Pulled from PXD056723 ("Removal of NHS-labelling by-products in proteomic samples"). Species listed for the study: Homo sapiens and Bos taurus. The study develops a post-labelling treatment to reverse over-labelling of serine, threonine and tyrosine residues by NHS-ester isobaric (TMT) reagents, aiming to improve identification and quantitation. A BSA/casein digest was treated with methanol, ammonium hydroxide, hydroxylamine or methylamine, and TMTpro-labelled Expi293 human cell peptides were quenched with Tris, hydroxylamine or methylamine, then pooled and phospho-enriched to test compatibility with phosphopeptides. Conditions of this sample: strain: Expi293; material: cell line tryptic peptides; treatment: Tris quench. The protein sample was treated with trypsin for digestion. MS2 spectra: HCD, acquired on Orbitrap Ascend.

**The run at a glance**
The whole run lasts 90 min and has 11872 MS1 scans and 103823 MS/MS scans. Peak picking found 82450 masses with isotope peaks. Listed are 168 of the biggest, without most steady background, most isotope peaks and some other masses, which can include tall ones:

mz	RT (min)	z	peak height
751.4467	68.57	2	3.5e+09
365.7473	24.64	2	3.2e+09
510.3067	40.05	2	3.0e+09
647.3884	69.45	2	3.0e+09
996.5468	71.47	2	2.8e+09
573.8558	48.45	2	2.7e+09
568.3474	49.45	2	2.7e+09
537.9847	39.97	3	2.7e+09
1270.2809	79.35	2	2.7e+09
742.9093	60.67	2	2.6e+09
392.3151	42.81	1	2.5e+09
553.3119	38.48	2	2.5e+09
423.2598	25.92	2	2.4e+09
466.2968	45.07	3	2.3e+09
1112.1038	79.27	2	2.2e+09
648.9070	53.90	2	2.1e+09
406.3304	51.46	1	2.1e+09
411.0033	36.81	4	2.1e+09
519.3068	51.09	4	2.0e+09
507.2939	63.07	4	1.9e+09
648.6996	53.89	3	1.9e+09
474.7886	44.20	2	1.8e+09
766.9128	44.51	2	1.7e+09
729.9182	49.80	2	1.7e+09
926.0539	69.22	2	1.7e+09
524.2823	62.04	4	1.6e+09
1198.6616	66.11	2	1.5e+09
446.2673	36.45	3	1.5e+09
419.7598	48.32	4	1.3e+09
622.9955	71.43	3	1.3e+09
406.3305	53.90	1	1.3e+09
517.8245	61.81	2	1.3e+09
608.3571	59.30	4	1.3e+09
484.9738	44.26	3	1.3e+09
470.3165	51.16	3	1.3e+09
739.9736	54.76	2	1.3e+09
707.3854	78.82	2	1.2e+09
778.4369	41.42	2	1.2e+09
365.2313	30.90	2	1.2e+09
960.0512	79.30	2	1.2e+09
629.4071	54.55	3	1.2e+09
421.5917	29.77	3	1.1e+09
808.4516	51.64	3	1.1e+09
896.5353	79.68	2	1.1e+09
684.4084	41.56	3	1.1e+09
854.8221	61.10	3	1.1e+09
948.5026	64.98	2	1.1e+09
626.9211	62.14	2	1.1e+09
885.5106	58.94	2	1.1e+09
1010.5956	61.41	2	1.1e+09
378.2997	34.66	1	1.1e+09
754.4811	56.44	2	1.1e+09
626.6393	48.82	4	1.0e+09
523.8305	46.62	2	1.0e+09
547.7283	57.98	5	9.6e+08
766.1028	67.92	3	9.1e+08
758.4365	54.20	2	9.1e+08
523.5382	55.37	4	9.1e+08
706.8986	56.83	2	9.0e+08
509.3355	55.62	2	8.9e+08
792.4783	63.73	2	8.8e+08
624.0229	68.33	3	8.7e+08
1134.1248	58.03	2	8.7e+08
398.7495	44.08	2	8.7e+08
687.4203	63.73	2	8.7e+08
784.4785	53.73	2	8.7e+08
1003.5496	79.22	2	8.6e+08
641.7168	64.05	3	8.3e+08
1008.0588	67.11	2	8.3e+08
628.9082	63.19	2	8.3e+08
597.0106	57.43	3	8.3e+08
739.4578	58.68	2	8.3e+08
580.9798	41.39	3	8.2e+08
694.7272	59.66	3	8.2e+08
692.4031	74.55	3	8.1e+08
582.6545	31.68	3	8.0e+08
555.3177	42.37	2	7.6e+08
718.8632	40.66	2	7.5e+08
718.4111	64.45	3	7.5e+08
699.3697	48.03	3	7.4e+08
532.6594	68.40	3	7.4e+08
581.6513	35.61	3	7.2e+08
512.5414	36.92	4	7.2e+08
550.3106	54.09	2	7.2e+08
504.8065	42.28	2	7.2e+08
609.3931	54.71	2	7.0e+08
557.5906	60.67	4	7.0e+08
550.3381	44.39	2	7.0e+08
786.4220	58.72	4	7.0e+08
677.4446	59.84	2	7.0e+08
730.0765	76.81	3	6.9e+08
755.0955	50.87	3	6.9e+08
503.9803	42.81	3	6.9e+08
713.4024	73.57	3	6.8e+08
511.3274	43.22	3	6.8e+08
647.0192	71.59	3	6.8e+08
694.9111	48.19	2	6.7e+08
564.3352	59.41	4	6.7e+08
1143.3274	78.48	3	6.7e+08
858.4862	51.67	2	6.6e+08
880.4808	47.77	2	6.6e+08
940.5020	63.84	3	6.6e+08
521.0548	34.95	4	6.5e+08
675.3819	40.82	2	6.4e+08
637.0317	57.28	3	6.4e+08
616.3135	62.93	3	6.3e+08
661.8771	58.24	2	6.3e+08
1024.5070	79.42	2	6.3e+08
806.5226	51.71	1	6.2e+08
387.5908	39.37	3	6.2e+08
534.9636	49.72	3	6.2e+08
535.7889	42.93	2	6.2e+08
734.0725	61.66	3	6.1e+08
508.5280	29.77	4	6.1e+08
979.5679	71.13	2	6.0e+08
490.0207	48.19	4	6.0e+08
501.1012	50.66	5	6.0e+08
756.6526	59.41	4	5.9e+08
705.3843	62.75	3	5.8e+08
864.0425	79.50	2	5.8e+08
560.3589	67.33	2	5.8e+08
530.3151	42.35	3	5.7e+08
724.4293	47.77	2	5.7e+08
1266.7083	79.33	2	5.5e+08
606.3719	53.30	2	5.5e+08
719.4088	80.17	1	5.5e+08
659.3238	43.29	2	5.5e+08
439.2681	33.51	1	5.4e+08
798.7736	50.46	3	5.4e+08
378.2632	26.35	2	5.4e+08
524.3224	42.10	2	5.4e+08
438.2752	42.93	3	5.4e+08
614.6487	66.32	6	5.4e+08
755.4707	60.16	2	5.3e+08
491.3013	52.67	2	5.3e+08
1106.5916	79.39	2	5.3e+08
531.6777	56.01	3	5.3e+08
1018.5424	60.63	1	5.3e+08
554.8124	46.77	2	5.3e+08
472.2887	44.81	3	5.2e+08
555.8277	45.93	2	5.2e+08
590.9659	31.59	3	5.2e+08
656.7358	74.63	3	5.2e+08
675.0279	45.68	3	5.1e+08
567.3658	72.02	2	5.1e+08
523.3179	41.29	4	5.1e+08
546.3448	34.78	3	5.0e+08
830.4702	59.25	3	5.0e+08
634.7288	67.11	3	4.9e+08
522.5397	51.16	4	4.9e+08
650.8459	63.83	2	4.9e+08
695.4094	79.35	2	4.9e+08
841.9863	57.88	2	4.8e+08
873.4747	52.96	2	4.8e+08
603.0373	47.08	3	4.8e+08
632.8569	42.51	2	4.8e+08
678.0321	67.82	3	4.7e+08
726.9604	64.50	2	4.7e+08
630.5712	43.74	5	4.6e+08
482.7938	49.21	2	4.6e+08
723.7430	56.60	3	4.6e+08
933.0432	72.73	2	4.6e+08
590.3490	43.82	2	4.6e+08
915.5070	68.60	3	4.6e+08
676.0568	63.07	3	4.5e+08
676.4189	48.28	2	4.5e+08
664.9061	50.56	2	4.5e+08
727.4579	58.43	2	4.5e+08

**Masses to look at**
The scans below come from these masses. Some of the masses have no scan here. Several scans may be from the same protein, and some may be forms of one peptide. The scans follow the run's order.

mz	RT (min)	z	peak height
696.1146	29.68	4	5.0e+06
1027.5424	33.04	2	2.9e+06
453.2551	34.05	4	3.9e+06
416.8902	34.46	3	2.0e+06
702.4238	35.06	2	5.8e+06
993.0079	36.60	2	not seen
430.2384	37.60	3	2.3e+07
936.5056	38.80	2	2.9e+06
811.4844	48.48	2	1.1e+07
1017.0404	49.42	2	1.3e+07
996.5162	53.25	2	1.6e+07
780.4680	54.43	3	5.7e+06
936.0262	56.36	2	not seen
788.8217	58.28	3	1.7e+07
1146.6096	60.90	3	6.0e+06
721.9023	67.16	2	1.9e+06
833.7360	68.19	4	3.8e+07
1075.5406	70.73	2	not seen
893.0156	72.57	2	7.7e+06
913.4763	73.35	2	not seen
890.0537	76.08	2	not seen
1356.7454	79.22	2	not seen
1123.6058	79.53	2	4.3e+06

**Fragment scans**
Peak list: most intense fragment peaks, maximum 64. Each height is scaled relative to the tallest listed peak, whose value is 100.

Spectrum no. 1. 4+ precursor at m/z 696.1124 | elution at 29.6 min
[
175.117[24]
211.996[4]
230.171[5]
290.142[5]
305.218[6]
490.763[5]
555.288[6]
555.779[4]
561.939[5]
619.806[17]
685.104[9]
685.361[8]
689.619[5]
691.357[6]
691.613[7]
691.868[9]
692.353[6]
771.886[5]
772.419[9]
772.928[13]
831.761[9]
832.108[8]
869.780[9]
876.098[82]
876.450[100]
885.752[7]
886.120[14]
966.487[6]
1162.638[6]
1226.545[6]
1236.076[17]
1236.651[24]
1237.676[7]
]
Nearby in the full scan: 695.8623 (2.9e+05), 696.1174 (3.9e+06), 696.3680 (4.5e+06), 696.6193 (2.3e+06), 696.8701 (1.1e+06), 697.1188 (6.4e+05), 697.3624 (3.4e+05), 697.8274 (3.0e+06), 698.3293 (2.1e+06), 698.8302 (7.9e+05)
Rank 1: (tmtpro)-TSTTAEK(tmtpro)TDEEEK(tmtpro)EDR (90%)
Source protein: ATP-dependent RNA helicase DDX19A (DDX19A, Q9NUU7)
Assignments:
m/z 175.117: y1
m/z 290.142: y2
m/z 490.763: y5^2
m/z 555.288: y6^2
m/z 619.806: y7^2
m/z 772.419: b9^2
m/z 869.780: b15^3
m/z 691.613: prec-H2O^4
m/z 691.868: prec-H2O^4 iso1
m/z 772.928: b9^2 iso1

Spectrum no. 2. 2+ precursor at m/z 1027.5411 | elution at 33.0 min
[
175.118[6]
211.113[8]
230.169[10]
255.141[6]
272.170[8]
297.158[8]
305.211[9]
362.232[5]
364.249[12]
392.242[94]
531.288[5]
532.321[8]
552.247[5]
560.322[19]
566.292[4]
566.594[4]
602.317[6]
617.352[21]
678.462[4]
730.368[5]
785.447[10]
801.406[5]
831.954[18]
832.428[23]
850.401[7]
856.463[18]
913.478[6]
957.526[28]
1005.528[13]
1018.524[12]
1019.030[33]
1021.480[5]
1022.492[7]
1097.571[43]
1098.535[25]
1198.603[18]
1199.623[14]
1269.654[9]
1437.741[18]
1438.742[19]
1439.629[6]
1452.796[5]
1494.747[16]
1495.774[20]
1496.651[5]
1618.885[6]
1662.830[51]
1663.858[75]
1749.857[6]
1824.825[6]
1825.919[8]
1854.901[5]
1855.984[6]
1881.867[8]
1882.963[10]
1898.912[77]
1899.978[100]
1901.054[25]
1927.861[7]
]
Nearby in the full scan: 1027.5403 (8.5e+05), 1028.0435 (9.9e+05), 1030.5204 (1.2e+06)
Rank 1: (tmtpro)-SPAGPAATPAQAQAASTPR (99%)
Source protein: Treacle protein (TCOF1, Q13428)
Assignments:
m/z 175.118: y1
m/z 272.170: y2
m/z 531.288: y5
m/z 602.317: y6
m/z 730.368: y7
m/z 801.406: y8
m/z 1097.571: y11
m/z 1198.603: y12
m/z 1269.654: y13
m/z 1437.741: y15
m/z 1494.747: y16
m/z 1662.830: y18
m/z 392.242: b1
m/z 560.322: b3
m/z 617.352: b4
m/z 785.447: b6
m/z 856.463: b7
m/z 957.526: b8
m/z 1452.796: b13
m/z 255.141: y2-NH3
m/z 1663.858: b16-H2O
m/z 364.249: a1
m/z 1018.524: prec-H2O^2
m/z 1019.030: prec-NH3^2
m/z 305.211: intact tag
m/z 1438.742: y15 iso1

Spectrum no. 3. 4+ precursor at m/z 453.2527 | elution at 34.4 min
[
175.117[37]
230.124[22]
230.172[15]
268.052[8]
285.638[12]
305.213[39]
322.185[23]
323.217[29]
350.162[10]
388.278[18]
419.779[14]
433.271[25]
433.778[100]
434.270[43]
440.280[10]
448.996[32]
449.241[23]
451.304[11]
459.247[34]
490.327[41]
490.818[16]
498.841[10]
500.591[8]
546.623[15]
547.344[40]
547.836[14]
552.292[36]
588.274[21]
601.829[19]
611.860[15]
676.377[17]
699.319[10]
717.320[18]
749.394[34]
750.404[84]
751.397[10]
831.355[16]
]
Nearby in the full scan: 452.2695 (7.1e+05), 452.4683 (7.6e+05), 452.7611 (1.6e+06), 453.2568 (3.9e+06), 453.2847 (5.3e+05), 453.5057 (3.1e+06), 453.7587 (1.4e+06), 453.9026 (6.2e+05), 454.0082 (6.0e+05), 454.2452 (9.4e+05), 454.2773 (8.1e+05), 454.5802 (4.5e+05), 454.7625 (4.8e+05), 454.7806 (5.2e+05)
Rank 1: (tmtpro)-EK(tmtpro)LNEEHFR (99%)
Source protein: Methionine synthase (MTR, Q99707)
Assignments:
m/z 175.117: y1
m/z 322.185: y2
m/z 459.247: y3
m/z 230.124: y3^2
m/z 588.274: y4
m/z 717.320: y5
m/z 831.355: y6
m/z 433.778: b2^2
m/z 490.327: b3^2
m/z 547.344: b4^2
m/z 611.860: b5^2
m/z 676.377: b6^2
m/z 285.638: y4-H2O^2
m/z 699.319: y5-H2O
m/z 350.162: y5-H2O^2
m/z 448.996: prec-NH3^4
m/z 305.213: intact tag

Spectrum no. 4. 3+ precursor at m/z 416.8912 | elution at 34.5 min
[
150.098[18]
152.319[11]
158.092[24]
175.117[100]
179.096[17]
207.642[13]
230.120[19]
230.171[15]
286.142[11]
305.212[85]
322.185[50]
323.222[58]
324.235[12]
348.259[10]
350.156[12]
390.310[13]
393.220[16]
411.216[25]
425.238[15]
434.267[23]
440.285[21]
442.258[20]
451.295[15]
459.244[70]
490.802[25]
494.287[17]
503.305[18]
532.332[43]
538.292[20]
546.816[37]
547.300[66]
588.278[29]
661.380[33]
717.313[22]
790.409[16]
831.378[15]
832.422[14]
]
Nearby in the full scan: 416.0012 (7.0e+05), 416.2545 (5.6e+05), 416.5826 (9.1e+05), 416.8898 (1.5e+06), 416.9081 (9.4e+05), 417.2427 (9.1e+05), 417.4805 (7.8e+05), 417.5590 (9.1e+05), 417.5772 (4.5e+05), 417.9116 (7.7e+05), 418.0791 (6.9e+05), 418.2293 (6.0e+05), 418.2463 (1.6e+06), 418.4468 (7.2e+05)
Against scan 3, this peptide measures about 561.33 Da lighter. The peaks in common include that scan's y1, y2, y3, y4 and y5.
Rank 1: (tmtpro)-LNEEHFR (99%)
Source protein: Methionine synthase (MTR, Q99707)
Assignments:
m/z 175.117: y1
m/z 322.185: y2
m/z 459.244: y3
m/z 588.278: y4
m/z 717.313: y5
m/z 831.378: y6
m/z 532.332: b2
m/z 661.380: b3
m/z 790.409: b4
m/z 158.092: y1-NH3
m/z 350.156: y5-H2O^2
m/z 411.216: prec-NH3^3
m/z 305.212: intact tag

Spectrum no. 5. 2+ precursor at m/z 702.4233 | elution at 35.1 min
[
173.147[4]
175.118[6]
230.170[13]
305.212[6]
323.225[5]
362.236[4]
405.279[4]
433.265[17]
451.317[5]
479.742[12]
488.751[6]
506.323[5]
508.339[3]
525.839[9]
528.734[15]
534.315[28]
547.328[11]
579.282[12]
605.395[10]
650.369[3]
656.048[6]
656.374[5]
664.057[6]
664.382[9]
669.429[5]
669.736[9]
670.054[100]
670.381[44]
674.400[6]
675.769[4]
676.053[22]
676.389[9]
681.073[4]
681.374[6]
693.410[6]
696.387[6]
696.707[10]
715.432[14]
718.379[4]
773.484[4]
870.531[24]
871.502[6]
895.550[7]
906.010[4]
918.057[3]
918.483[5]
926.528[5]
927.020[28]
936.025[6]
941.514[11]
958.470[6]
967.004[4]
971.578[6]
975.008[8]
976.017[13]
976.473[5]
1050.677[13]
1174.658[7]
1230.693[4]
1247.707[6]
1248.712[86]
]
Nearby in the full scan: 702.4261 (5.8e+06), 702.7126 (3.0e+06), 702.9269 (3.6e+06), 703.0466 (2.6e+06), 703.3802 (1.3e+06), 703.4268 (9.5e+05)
Rank 1: (tmtpro)-GATPAPPGK(tmtpro) (99%)
Source protein: Treacle protein (TCOF1, Q13428)
Assignments:
m/z 451.317: y1
m/z 508.339: y2
m/z 605.395: y3
m/z 773.484: y5
m/z 870.531: y6
m/z 971.578: y7
m/z 362.236: b1
m/z 433.265: b2
m/z 534.315: b3
m/z 405.279: a2
m/z 506.323: a3
m/z 693.410: prec-H2O^2
m/z 305.212: intact tag

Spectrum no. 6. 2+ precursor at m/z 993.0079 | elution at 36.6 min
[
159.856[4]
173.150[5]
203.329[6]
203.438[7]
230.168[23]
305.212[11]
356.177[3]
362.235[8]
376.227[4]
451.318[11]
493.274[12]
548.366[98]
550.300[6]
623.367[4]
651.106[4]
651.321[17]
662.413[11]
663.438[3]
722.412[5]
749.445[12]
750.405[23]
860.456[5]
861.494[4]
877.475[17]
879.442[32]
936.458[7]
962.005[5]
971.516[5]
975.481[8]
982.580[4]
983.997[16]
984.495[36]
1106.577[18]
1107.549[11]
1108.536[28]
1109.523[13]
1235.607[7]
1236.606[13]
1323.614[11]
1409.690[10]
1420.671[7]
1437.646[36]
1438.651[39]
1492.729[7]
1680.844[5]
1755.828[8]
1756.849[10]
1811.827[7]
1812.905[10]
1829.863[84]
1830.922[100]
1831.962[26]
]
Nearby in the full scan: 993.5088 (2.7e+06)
Rank 1: (tmtpro)-GMGTVEGGDQSNPK(tmtpro) (99%)
Source protein: Treacle protein (TCOF1, Q13428)
Assignments:
m/z 451.318: y1
m/z 548.366: y2
m/z 662.413: y3
m/z 749.445: y4
m/z 1106.577: y8
m/z 1235.607: y9
m/z 1492.729: y12
m/z 362.235: b1
m/z 493.274: b2
m/z 550.300: b3
m/z 750.405: b5
m/z 879.442: b6
m/z 1108.536: b9
m/z 1236.606: b10
m/z 1323.614: b11
m/z 1437.646: b12
m/z 975.481: b8-H2O
m/z 722.412: a5
m/z 983.997: prec-H2O^2
m/z 984.495: prec-NH3^2
m/z 305.212: intact tag
m/z 1438.651: b12 iso1

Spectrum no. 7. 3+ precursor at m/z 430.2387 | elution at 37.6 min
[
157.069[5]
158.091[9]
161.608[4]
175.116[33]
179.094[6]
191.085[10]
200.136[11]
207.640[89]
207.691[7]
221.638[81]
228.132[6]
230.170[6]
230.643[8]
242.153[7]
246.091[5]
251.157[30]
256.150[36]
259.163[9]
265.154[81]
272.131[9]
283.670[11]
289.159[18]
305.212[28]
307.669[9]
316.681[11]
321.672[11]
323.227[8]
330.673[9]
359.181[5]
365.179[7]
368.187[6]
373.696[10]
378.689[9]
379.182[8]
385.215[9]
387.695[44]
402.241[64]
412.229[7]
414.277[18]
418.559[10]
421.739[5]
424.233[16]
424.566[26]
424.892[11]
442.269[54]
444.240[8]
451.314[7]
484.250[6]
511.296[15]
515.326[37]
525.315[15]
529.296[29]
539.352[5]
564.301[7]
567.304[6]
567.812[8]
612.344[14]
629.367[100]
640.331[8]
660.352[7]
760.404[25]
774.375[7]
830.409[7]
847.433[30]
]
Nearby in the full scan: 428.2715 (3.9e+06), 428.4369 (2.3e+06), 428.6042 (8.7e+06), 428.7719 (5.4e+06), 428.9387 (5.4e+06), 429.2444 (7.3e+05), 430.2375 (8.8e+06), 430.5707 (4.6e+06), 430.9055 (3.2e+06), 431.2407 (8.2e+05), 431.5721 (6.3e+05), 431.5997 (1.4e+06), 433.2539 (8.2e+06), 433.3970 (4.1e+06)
Rank 1: (tmtpro)-HSMNILNR (99%)
Source protein: ATP-dependent RNA helicase DDX19A (DDX19A, Q9NUU7) (or a close relative)
Assignments:
m/z 175.116: y1
m/z 289.159: y2
m/z 402.241: y3
m/z 515.326: y4
m/z 629.367: y5
m/z 760.404: y6
m/z 847.433: y7
m/z 442.269: b1
m/z 221.638: b1^2
m/z 529.296: b2
m/z 265.154: b2^2
m/z 330.673: b3^2
m/z 774.375: b4
m/z 387.695: b4^2
m/z 444.240: b5^2
m/z 158.091: y1-NH3
m/z 272.131: y2-NH3
m/z 385.215: y3-NH3
m/z 612.344: y5-NH3
m/z 830.409: y7-NH3
m/z 511.296: b2-H2O
m/z 256.150: b2-H2O^2
m/z 321.672: b3-H2O^2
m/z 378.689: b4-H2O^2
m/z 379.182: b4-NH3^2
m/z 414.277: a1
m/z 424.233: prec-H2O^3
m/z 424.566: prec-NH3^3
m/z 200.136: NI-CO internal
m/z 228.132: NI internal
m/z 305.212: intact tag

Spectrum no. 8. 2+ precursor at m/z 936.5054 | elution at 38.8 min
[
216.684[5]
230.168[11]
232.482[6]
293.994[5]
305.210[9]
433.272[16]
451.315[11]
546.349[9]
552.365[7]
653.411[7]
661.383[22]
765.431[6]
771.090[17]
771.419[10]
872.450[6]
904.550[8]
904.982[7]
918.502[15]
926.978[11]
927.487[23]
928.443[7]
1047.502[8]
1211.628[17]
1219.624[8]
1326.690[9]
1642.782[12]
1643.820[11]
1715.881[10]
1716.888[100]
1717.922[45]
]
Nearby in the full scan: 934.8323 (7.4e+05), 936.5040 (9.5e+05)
Rank 1: (tmtpro)-QLDAGEEATTTK(tmtpro) (99%)
Source protein: Prolyl 4-hydroxylase subunit alpha-2 (P4HA2, O15460)
Assignments:
m/z 451.315: y1
m/z 552.365: y2
m/z 653.411: y3
m/z 1211.628: y9
m/z 1326.690: y10
m/z 433.272: b1
m/z 546.349: b2
m/z 661.383: b3
m/z 918.502: b6
m/z 1219.624: b9
m/z 771.419: b5-H2O

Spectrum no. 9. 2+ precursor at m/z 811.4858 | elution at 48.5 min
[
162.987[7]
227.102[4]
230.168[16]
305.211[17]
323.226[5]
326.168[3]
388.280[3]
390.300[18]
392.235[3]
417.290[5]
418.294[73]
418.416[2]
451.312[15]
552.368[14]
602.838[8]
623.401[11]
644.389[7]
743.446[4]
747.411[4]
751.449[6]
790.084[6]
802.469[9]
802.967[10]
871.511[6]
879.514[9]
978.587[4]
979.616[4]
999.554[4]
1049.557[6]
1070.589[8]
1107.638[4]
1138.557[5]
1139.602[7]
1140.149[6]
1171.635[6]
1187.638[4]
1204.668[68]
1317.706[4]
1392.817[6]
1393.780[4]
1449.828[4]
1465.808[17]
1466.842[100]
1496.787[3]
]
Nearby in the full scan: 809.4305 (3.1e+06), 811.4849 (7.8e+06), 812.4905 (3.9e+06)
Rank 1: (tmtpro)-LPEVQQATK(tmtpro) (99%)
Source protein: Treacle protein (TCOF1, Q13428)
Assignments:
m/z 451.312: y1
m/z 552.368: y2
m/z 623.401: y3
m/z 751.449: y4
m/z 879.514: y5
m/z 978.587: y6
m/z 1107.638: y7
m/z 1204.668: y8
m/z 602.838: y8^2
m/z 418.294: b1
m/z 644.389: b3
m/z 743.446: b4
m/z 871.511: b5
m/z 999.554: b6
m/z 1070.589: b7
m/z 1171.635: b8
m/z 1187.638: y8-NH3
m/z 390.300: a1
m/z 802.469: prec-H2O^2
m/z 802.967: prec-NH3^2
m/z 227.102: PE internal
m/z 326.168: PEV internal
m/z 305.211: intact tag

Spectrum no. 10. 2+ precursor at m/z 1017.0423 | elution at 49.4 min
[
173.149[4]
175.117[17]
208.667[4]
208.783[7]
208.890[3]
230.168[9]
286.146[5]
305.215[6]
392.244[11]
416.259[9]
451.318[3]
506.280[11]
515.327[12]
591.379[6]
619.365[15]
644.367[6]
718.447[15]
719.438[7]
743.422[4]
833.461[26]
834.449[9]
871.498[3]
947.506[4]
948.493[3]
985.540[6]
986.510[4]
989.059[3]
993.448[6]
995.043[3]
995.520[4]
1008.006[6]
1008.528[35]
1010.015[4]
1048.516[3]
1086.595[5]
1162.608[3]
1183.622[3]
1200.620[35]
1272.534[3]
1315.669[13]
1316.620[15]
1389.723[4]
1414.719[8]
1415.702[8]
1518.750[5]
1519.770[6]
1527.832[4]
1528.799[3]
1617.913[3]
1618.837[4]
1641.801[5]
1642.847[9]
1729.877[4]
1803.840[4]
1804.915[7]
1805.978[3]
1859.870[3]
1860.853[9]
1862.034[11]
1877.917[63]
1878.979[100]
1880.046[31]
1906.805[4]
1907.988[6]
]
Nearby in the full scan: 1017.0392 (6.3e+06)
Rank 1: (tmtpro)-SNLVDNTNQVEVLQR (99%)
Source protein: ATP-dependent RNA helicase DDX19A (DDX19A, Q9NUU7) (or a close relative)
Assignments:
m/z 175.117: y1
m/z 416.259: y3
m/z 515.327: y4
m/z 644.367: y5
m/z 743.422: y6
m/z 871.498: y7
m/z 985.540: y8
m/z 1086.595: y9
m/z 1200.620: y10
m/z 1315.669: y11
m/z 1414.719: y12
m/z 1527.832: y13
m/z 392.244: b1
m/z 506.280: b2
m/z 619.365: b3
m/z 718.447: b4
m/z 833.461: b5
m/z 947.506: b6
m/z 1162.608: b8
m/z 1389.723: b10
m/z 1518.750: b11
m/z 286.146: y2-NH3
m/z 1183.622: y10-NH3
m/z 591.379: a3
m/z 1008.528: prec-NH3^2

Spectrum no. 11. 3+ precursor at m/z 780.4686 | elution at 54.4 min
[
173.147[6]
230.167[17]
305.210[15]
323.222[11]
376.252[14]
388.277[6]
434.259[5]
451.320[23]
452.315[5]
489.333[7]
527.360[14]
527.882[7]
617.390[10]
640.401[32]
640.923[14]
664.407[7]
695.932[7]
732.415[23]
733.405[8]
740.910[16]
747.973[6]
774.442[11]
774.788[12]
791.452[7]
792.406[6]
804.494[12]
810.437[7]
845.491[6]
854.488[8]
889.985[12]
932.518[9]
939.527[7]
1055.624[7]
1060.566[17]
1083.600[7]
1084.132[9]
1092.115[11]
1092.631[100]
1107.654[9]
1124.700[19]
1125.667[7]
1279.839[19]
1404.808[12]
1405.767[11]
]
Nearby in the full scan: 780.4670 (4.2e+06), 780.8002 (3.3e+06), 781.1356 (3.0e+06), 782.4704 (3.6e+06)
Rank 1: (tmtpro)-ALQDLSQPEGLK(tmtpro)K(tmtpro) (99%)
Source protein: Methionine synthase (MTR, Q99707)
Assignments:
m/z 451.320: y1
m/z 527.360: y4^2
m/z 1279.839: y6
m/z 640.401: y6^2
m/z 747.973: y8^2
m/z 804.494: y9^2
m/z 376.252: b1
m/z 489.333: b2
m/z 617.390: b3
m/z 732.415: b4
m/z 845.491: b5
m/z 932.518: b6
m/z 695.932: y7-NH3^2
m/z 774.788: prec-NH3^3
m/z 305.210: intact tag

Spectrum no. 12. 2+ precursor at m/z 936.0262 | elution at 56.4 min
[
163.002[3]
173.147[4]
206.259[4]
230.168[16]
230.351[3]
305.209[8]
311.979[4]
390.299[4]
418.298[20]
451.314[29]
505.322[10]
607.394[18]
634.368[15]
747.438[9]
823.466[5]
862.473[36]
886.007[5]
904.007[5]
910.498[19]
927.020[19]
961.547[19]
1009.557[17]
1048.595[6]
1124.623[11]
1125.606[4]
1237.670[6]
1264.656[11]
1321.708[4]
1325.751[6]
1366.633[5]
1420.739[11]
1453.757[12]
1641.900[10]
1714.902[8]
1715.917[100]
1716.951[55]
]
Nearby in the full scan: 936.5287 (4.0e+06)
Rank 1: (tmtpro)-LSEIDVSSEGVK(tmtpro) (99%)
Source protein: EF-hand domain-containing protein D2 (EFHD2, Q96C19)
Assignments:
m/z 451.314: y1
m/z 607.394: y3
m/z 823.466: y5
m/z 910.498: y6
m/z 1124.623: y8
m/z 1237.670: y9
m/z 1453.757: y11
m/z 418.298: b1
m/z 505.322: b2
m/z 634.368: b3
m/z 747.438: b4
m/z 862.473: b5
m/z 961.547: b6
m/z 1048.595: b7
m/z 1264.656: b9
m/z 1420.739: b11
m/z 390.299: a1
m/z 927.020: prec-H2O^2

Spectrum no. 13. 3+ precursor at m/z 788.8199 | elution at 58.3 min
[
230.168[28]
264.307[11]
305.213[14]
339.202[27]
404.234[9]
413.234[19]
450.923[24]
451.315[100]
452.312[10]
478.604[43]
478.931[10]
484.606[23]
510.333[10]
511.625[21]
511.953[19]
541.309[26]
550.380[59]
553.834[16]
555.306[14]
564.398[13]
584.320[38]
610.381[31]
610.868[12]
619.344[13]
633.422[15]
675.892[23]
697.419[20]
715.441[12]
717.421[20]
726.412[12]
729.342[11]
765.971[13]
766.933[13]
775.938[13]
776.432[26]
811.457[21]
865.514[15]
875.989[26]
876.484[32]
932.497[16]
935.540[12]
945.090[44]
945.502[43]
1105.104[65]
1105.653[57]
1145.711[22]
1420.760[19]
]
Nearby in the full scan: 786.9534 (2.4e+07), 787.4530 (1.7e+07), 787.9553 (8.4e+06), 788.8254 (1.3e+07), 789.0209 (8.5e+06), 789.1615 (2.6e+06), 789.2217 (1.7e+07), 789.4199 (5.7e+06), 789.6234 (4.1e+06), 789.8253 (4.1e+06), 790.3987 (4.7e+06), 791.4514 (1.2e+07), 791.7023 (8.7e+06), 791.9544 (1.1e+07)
Rank 1: (tmtpro)-K(tmtpro)NPASLPLTQAALK(tmtpro) (99%)
Source protein: Treacle protein (TCOF1, Q13428)
Assignments:
m/z 451.315: y1
m/z 564.398: y2
m/z 1145.711: y8
m/z 553.834: b5^2
m/z 610.381: b6^2
m/z 715.441: b8^2
m/z 765.971: b9^2
m/z 865.514: b11^2
m/z 305.213: intact tag

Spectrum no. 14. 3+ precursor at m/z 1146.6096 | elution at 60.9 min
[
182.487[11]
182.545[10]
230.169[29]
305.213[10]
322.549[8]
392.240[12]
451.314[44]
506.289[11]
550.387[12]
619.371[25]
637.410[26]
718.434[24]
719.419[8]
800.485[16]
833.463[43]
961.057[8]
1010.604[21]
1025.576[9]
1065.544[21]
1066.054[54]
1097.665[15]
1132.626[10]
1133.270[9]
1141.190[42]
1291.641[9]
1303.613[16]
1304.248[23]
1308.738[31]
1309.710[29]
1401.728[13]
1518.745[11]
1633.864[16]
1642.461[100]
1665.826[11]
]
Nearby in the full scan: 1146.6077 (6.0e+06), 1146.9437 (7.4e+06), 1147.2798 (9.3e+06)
Relative to scan 10, the neutral mass is about 1404.74 Da heavier. Shared peaks include that scan's b1, b2, b3, b4, b5 and b11.
Rank 1: (tmtpro)-SNLVDNTNQVEVLQRDPNSPLYSVK(tmtpro) (99%)
Source protein: ATP-dependent RNA helicase DDX19A (DDX19A, Q9NUU7) (or a close relative)
Assignments:
m/z 451.314: y1
m/z 550.387: y2
m/z 637.410: y3
m/z 800.485: y4
m/z 1010.604: y6
m/z 1097.665: y7
m/z 1308.738: y9
m/z 392.240: b1
m/z 506.289: b2
m/z 619.371: b3
m/z 718.434: b4
m/z 833.463: b5
m/z 1518.745: b11
m/z 1065.544: b16^2
m/z 1401.728: y22-NH3^2
m/z 305.213: intact tag

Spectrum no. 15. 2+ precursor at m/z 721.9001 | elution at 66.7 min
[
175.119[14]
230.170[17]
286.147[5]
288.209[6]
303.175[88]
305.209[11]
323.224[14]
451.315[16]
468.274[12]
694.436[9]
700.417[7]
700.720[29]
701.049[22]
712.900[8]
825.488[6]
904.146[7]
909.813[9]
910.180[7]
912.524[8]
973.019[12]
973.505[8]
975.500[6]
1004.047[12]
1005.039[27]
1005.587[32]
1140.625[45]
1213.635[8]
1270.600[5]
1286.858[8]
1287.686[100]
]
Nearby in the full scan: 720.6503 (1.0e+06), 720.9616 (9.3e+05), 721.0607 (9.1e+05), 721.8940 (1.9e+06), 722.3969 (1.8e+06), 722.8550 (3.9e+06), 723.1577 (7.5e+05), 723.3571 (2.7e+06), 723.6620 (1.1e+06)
Rank 1: (tmtpro)-YLLMSIDQR (99%)
Source protein: Small ribosomal subunit protein uS15m (MRPS15, P82914)
Assignments:
m/z 175.119: y1
m/z 303.175: y2
m/z 468.274: b1
m/z 694.436: b3
m/z 825.488: b4
m/z 912.524: b5
m/z 1140.625: b7
m/z 286.147: y2-NH3
m/z 712.900: prec-H2O^2

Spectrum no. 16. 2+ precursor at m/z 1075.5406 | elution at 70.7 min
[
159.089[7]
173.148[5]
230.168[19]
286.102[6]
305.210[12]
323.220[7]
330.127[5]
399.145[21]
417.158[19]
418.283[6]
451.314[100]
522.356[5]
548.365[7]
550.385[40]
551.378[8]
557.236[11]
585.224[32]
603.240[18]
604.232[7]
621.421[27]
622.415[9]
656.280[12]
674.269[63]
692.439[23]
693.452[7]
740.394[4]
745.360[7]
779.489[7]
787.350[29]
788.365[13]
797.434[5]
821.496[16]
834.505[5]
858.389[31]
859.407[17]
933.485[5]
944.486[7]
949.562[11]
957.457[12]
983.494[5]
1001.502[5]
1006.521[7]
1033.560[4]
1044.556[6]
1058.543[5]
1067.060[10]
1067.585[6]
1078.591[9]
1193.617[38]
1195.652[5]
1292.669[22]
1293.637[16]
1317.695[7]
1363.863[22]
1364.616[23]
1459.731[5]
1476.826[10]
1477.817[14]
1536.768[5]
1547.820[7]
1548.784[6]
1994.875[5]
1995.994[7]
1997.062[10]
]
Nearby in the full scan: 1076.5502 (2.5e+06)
Rank 1: (ac)-ATDSWALAVDEQEAAVK(tmtpro) (99%)
Source protein: ATP-dependent RNA helicase DDX19A (DDX19A, Q9NUU7)
Assignments:
m/z 451.314: y1
m/z 550.385: y2
m/z 621.421: y3
m/z 821.496: y5
m/z 949.562: y6
m/z 1078.591: y7
m/z 1193.617: y8
m/z 1292.669: y9
m/z 1476.826: y11
m/z 1547.820: y12
m/z 330.127: b3
m/z 417.158: b4
m/z 603.240: b5
m/z 674.269: b6
m/z 787.350: b7
m/z 858.389: b8
m/z 957.457: b9
m/z 399.145: b4-H2O
m/z 585.224: b5-H2O
m/z 159.089: imm(W)
m/z 305.210: intact tag
m/z 1477.817: y11 iso1

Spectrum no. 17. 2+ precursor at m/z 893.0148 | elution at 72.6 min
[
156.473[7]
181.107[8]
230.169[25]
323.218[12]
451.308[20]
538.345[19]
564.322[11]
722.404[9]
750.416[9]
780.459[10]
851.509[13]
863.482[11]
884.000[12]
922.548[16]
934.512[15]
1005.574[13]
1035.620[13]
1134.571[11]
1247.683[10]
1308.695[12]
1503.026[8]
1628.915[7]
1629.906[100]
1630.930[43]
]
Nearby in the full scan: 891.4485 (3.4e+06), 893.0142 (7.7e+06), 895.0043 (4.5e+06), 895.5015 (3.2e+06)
Rank 1: (tmtpro)-TASWLAAELSK(tmtpro) (99%)
Source protein: ATP-dependent RNA helicase DDX19A (DDX19A, Q9NUU7) (or a close relative)
Assignments:
m/z 451.308: y1
m/z 538.345: y2
m/z 780.459: y4
m/z 851.509: y5
m/z 922.548: y6
m/z 1035.620: y7
m/z 564.322: b3
m/z 750.416: b4
m/z 863.482: b5
m/z 934.512: b6
m/z 1005.574: b7
m/z 1247.683: b9
m/z 722.404: a4
m/z 884.000: prec-H2O^2

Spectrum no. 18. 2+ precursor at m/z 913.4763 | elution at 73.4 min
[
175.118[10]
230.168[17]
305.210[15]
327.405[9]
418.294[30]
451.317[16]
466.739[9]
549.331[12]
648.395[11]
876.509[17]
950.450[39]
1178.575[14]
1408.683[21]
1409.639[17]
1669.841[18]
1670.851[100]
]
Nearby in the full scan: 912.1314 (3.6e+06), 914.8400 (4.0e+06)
Rank 1: (tmtpro)-IMVLDGGMGTMIQR (90%)
Source protein: Methionine synthase (MTR, Q99707)
Assignments:
m/z 175.118: y1
m/z 950.450: y9
m/z 1178.575: y11
m/z 1408.683: y13
m/z 418.294: b1
m/z 549.331: b2
m/z 648.395: b3
m/z 876.509: b5
m/z 305.210: intact tag

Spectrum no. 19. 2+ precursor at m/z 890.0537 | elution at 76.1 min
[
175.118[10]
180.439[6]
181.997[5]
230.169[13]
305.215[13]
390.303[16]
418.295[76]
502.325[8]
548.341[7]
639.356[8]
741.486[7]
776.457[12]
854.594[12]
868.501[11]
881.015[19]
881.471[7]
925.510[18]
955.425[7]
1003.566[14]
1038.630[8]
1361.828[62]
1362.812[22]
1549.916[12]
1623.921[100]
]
Rank 1: (tmtpro)-IPLLIGGATTSK(tmtpro) (65%); or none of these (35%)
Source protein: Methionine synthase (MTR, Q99707), if the peptide is right
Assignments:
m/z 868.501: y6
m/z 925.510: y7
m/z 1361.828: y11
m/z 418.295: b1
m/z 854.594: b5
m/z 390.303: a1
m/z 305.215: intact tag

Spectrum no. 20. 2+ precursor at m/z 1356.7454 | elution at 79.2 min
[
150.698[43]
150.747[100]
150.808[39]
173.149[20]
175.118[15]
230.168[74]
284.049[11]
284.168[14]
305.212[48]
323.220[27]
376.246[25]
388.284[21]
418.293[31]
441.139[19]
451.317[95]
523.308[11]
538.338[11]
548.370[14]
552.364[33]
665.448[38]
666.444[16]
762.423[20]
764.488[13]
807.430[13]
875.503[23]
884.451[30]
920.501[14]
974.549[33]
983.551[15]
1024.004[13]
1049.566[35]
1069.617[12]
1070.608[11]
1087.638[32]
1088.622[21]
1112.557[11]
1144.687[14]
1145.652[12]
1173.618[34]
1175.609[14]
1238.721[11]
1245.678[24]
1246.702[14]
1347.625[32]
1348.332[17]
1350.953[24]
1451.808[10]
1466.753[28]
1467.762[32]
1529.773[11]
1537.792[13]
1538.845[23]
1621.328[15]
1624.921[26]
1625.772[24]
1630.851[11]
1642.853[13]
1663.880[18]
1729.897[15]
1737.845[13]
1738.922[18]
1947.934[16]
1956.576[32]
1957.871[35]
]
Rank 1: (tmtpro)-ISEQIVIGTPGTVLDWC(cam)SK(tmtpro) selected as M+1 (85%); or none of these (15%)
Source protein: ATP-dependent RNA helicase DDX19A (DDX19A, Q9NUU7) (or a close relative)
Assignments:
m/z 451.317: y1
m/z 538.338: y2
m/z 884.451: y4
m/z 1112.557: y6
m/z 1466.753: y10
m/z 418.293: b1
m/z 762.423: b4
m/z 875.503: b5
m/z 1087.638: b7
m/z 1144.687: b8
m/z 305.212: intact tag
m/z 1467.762: y10 iso1

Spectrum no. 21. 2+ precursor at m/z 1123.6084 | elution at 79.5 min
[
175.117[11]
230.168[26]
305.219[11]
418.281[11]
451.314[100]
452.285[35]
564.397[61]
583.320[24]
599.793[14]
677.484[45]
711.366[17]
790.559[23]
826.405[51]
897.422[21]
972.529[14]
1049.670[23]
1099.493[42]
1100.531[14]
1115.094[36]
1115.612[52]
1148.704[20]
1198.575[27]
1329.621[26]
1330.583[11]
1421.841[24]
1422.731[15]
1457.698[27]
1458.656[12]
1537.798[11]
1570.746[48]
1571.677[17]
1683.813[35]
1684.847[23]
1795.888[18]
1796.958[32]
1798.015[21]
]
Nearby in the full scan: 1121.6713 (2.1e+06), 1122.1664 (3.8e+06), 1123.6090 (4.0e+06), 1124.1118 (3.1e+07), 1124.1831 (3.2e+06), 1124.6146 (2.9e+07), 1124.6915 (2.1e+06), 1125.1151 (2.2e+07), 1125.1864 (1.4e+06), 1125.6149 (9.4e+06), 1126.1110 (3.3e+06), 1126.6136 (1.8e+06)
Rank 1: (tmtpro)-FMQDASNVMQLLLK(tmtpro) (90%)
Source protein: Ran-binding protein 6 (RANBP6, O60518)
Assignments:
m/z 451.314: y1
m/z 564.397: y2
m/z 677.484: y3
m/z 790.559: y4
m/z 1049.670: y6
m/z 452.285: b1
m/z 583.320: b2
m/z 711.366: b3
m/z 826.405: b4
m/z 1115.094: prec-NH3^2

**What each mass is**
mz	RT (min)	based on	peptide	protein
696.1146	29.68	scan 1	(tmtpro)-TSTTAEK(tmtpro)TDEEEK(tmtpro)EDR	DDX19A
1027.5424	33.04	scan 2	(tmtpro)-SPAGPAATPAQAQAASTPR	TCOF1
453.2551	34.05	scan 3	(tmtpro)-EK(tmtpro)LNEEHFR	MTR
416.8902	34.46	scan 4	(tmtpro)-LNEEHFR	MTR
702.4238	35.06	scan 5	(tmtpro)-GATPAPPGK(tmtpro)	TCOF1
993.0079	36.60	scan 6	(tmtpro)-GMGTVEGGDQSNPK(tmtpro)	TCOF1
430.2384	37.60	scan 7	(tmtpro)-HSMNILNR	DDX19A (or a close relative)
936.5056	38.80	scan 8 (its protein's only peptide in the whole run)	(tmtpro)-QLDAGEEATTTK(tmtpro)	P4HA2 (rests on one peptide)
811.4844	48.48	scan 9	(tmtpro)-LPEVQQATK(tmtpro)	TCOF1
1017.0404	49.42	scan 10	(tmtpro)-SNLVDNTNQVEVLQR	DDX19A (or a close relative)
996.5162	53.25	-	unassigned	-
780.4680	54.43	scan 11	(tmtpro)-ALQDLSQPEGLK(tmtpro)K(tmtpro)	MTR
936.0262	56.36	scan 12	(tmtpro)-LSEIDVSSEGVK(tmtpro)	EFHD2
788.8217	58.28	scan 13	(tmtpro)-K(tmtpro)NPASLPLTQAALK(tmtpro)	TCOF1
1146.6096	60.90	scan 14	(tmtpro)-SNLVDNTNQVEVLQRDPNSPLYSVK(tmtpro)	DDX19A (or a close relative)
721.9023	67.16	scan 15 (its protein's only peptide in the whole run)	(tmtpro)-YLLMSIDQR	MRPS15 (rests on one peptide)
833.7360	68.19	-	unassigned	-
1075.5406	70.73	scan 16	(ac)-ATDSWALAVDEQEAAVK(tmtpro)	DDX19A
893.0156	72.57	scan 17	(tmtpro)-TASWLAAELSK(tmtpro)	DDX19A (or a close relative)
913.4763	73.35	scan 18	(tmtpro)-IMVLDGGMGTMIQR	MTR
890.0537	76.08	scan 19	(tmtpro)-IPLLIGGATTSK(tmtpro) (uncertain)	MTR, if the peptide is right
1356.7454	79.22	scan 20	(tmtpro)-ISEQIVIGTPGTVLDWC(cam)SK(tmtpro) selected as M+1	DDX19A (or a close relative)
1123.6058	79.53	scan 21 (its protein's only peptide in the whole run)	(tmtpro)-FMQDASNVMQLLLK(tmtpro)	RANBP6 (rests on one peptide)

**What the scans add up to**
- Scans 1, 7, 10, 14, 16, 17 and 20: 7 peptides of ATP-dependent RNA helicase DDX19A (DDX19A, Q9NUU7). These scans cover residues 2-18, 40-55, 67-91, 208-226, 344-354 and 446-453 of its 478 residues. 5 of the peptides could also come from a close relative.
- Scans 2, 5, 6, 9 and 13: 5 peptides of Treacle protein (TCOF1, Q13428). These scans cover residues 314-322, 967-985, 1065-1078, 1130-1138 and 1424-1437 of its 1488 residues.
- Scans 3, 4, 11 and 18: 4 peptides of Methionine synthase (MTR, Q99707). These scans cover residues 4-16 and 30-52 of its 1265 residues. Scan 19 may belong here too.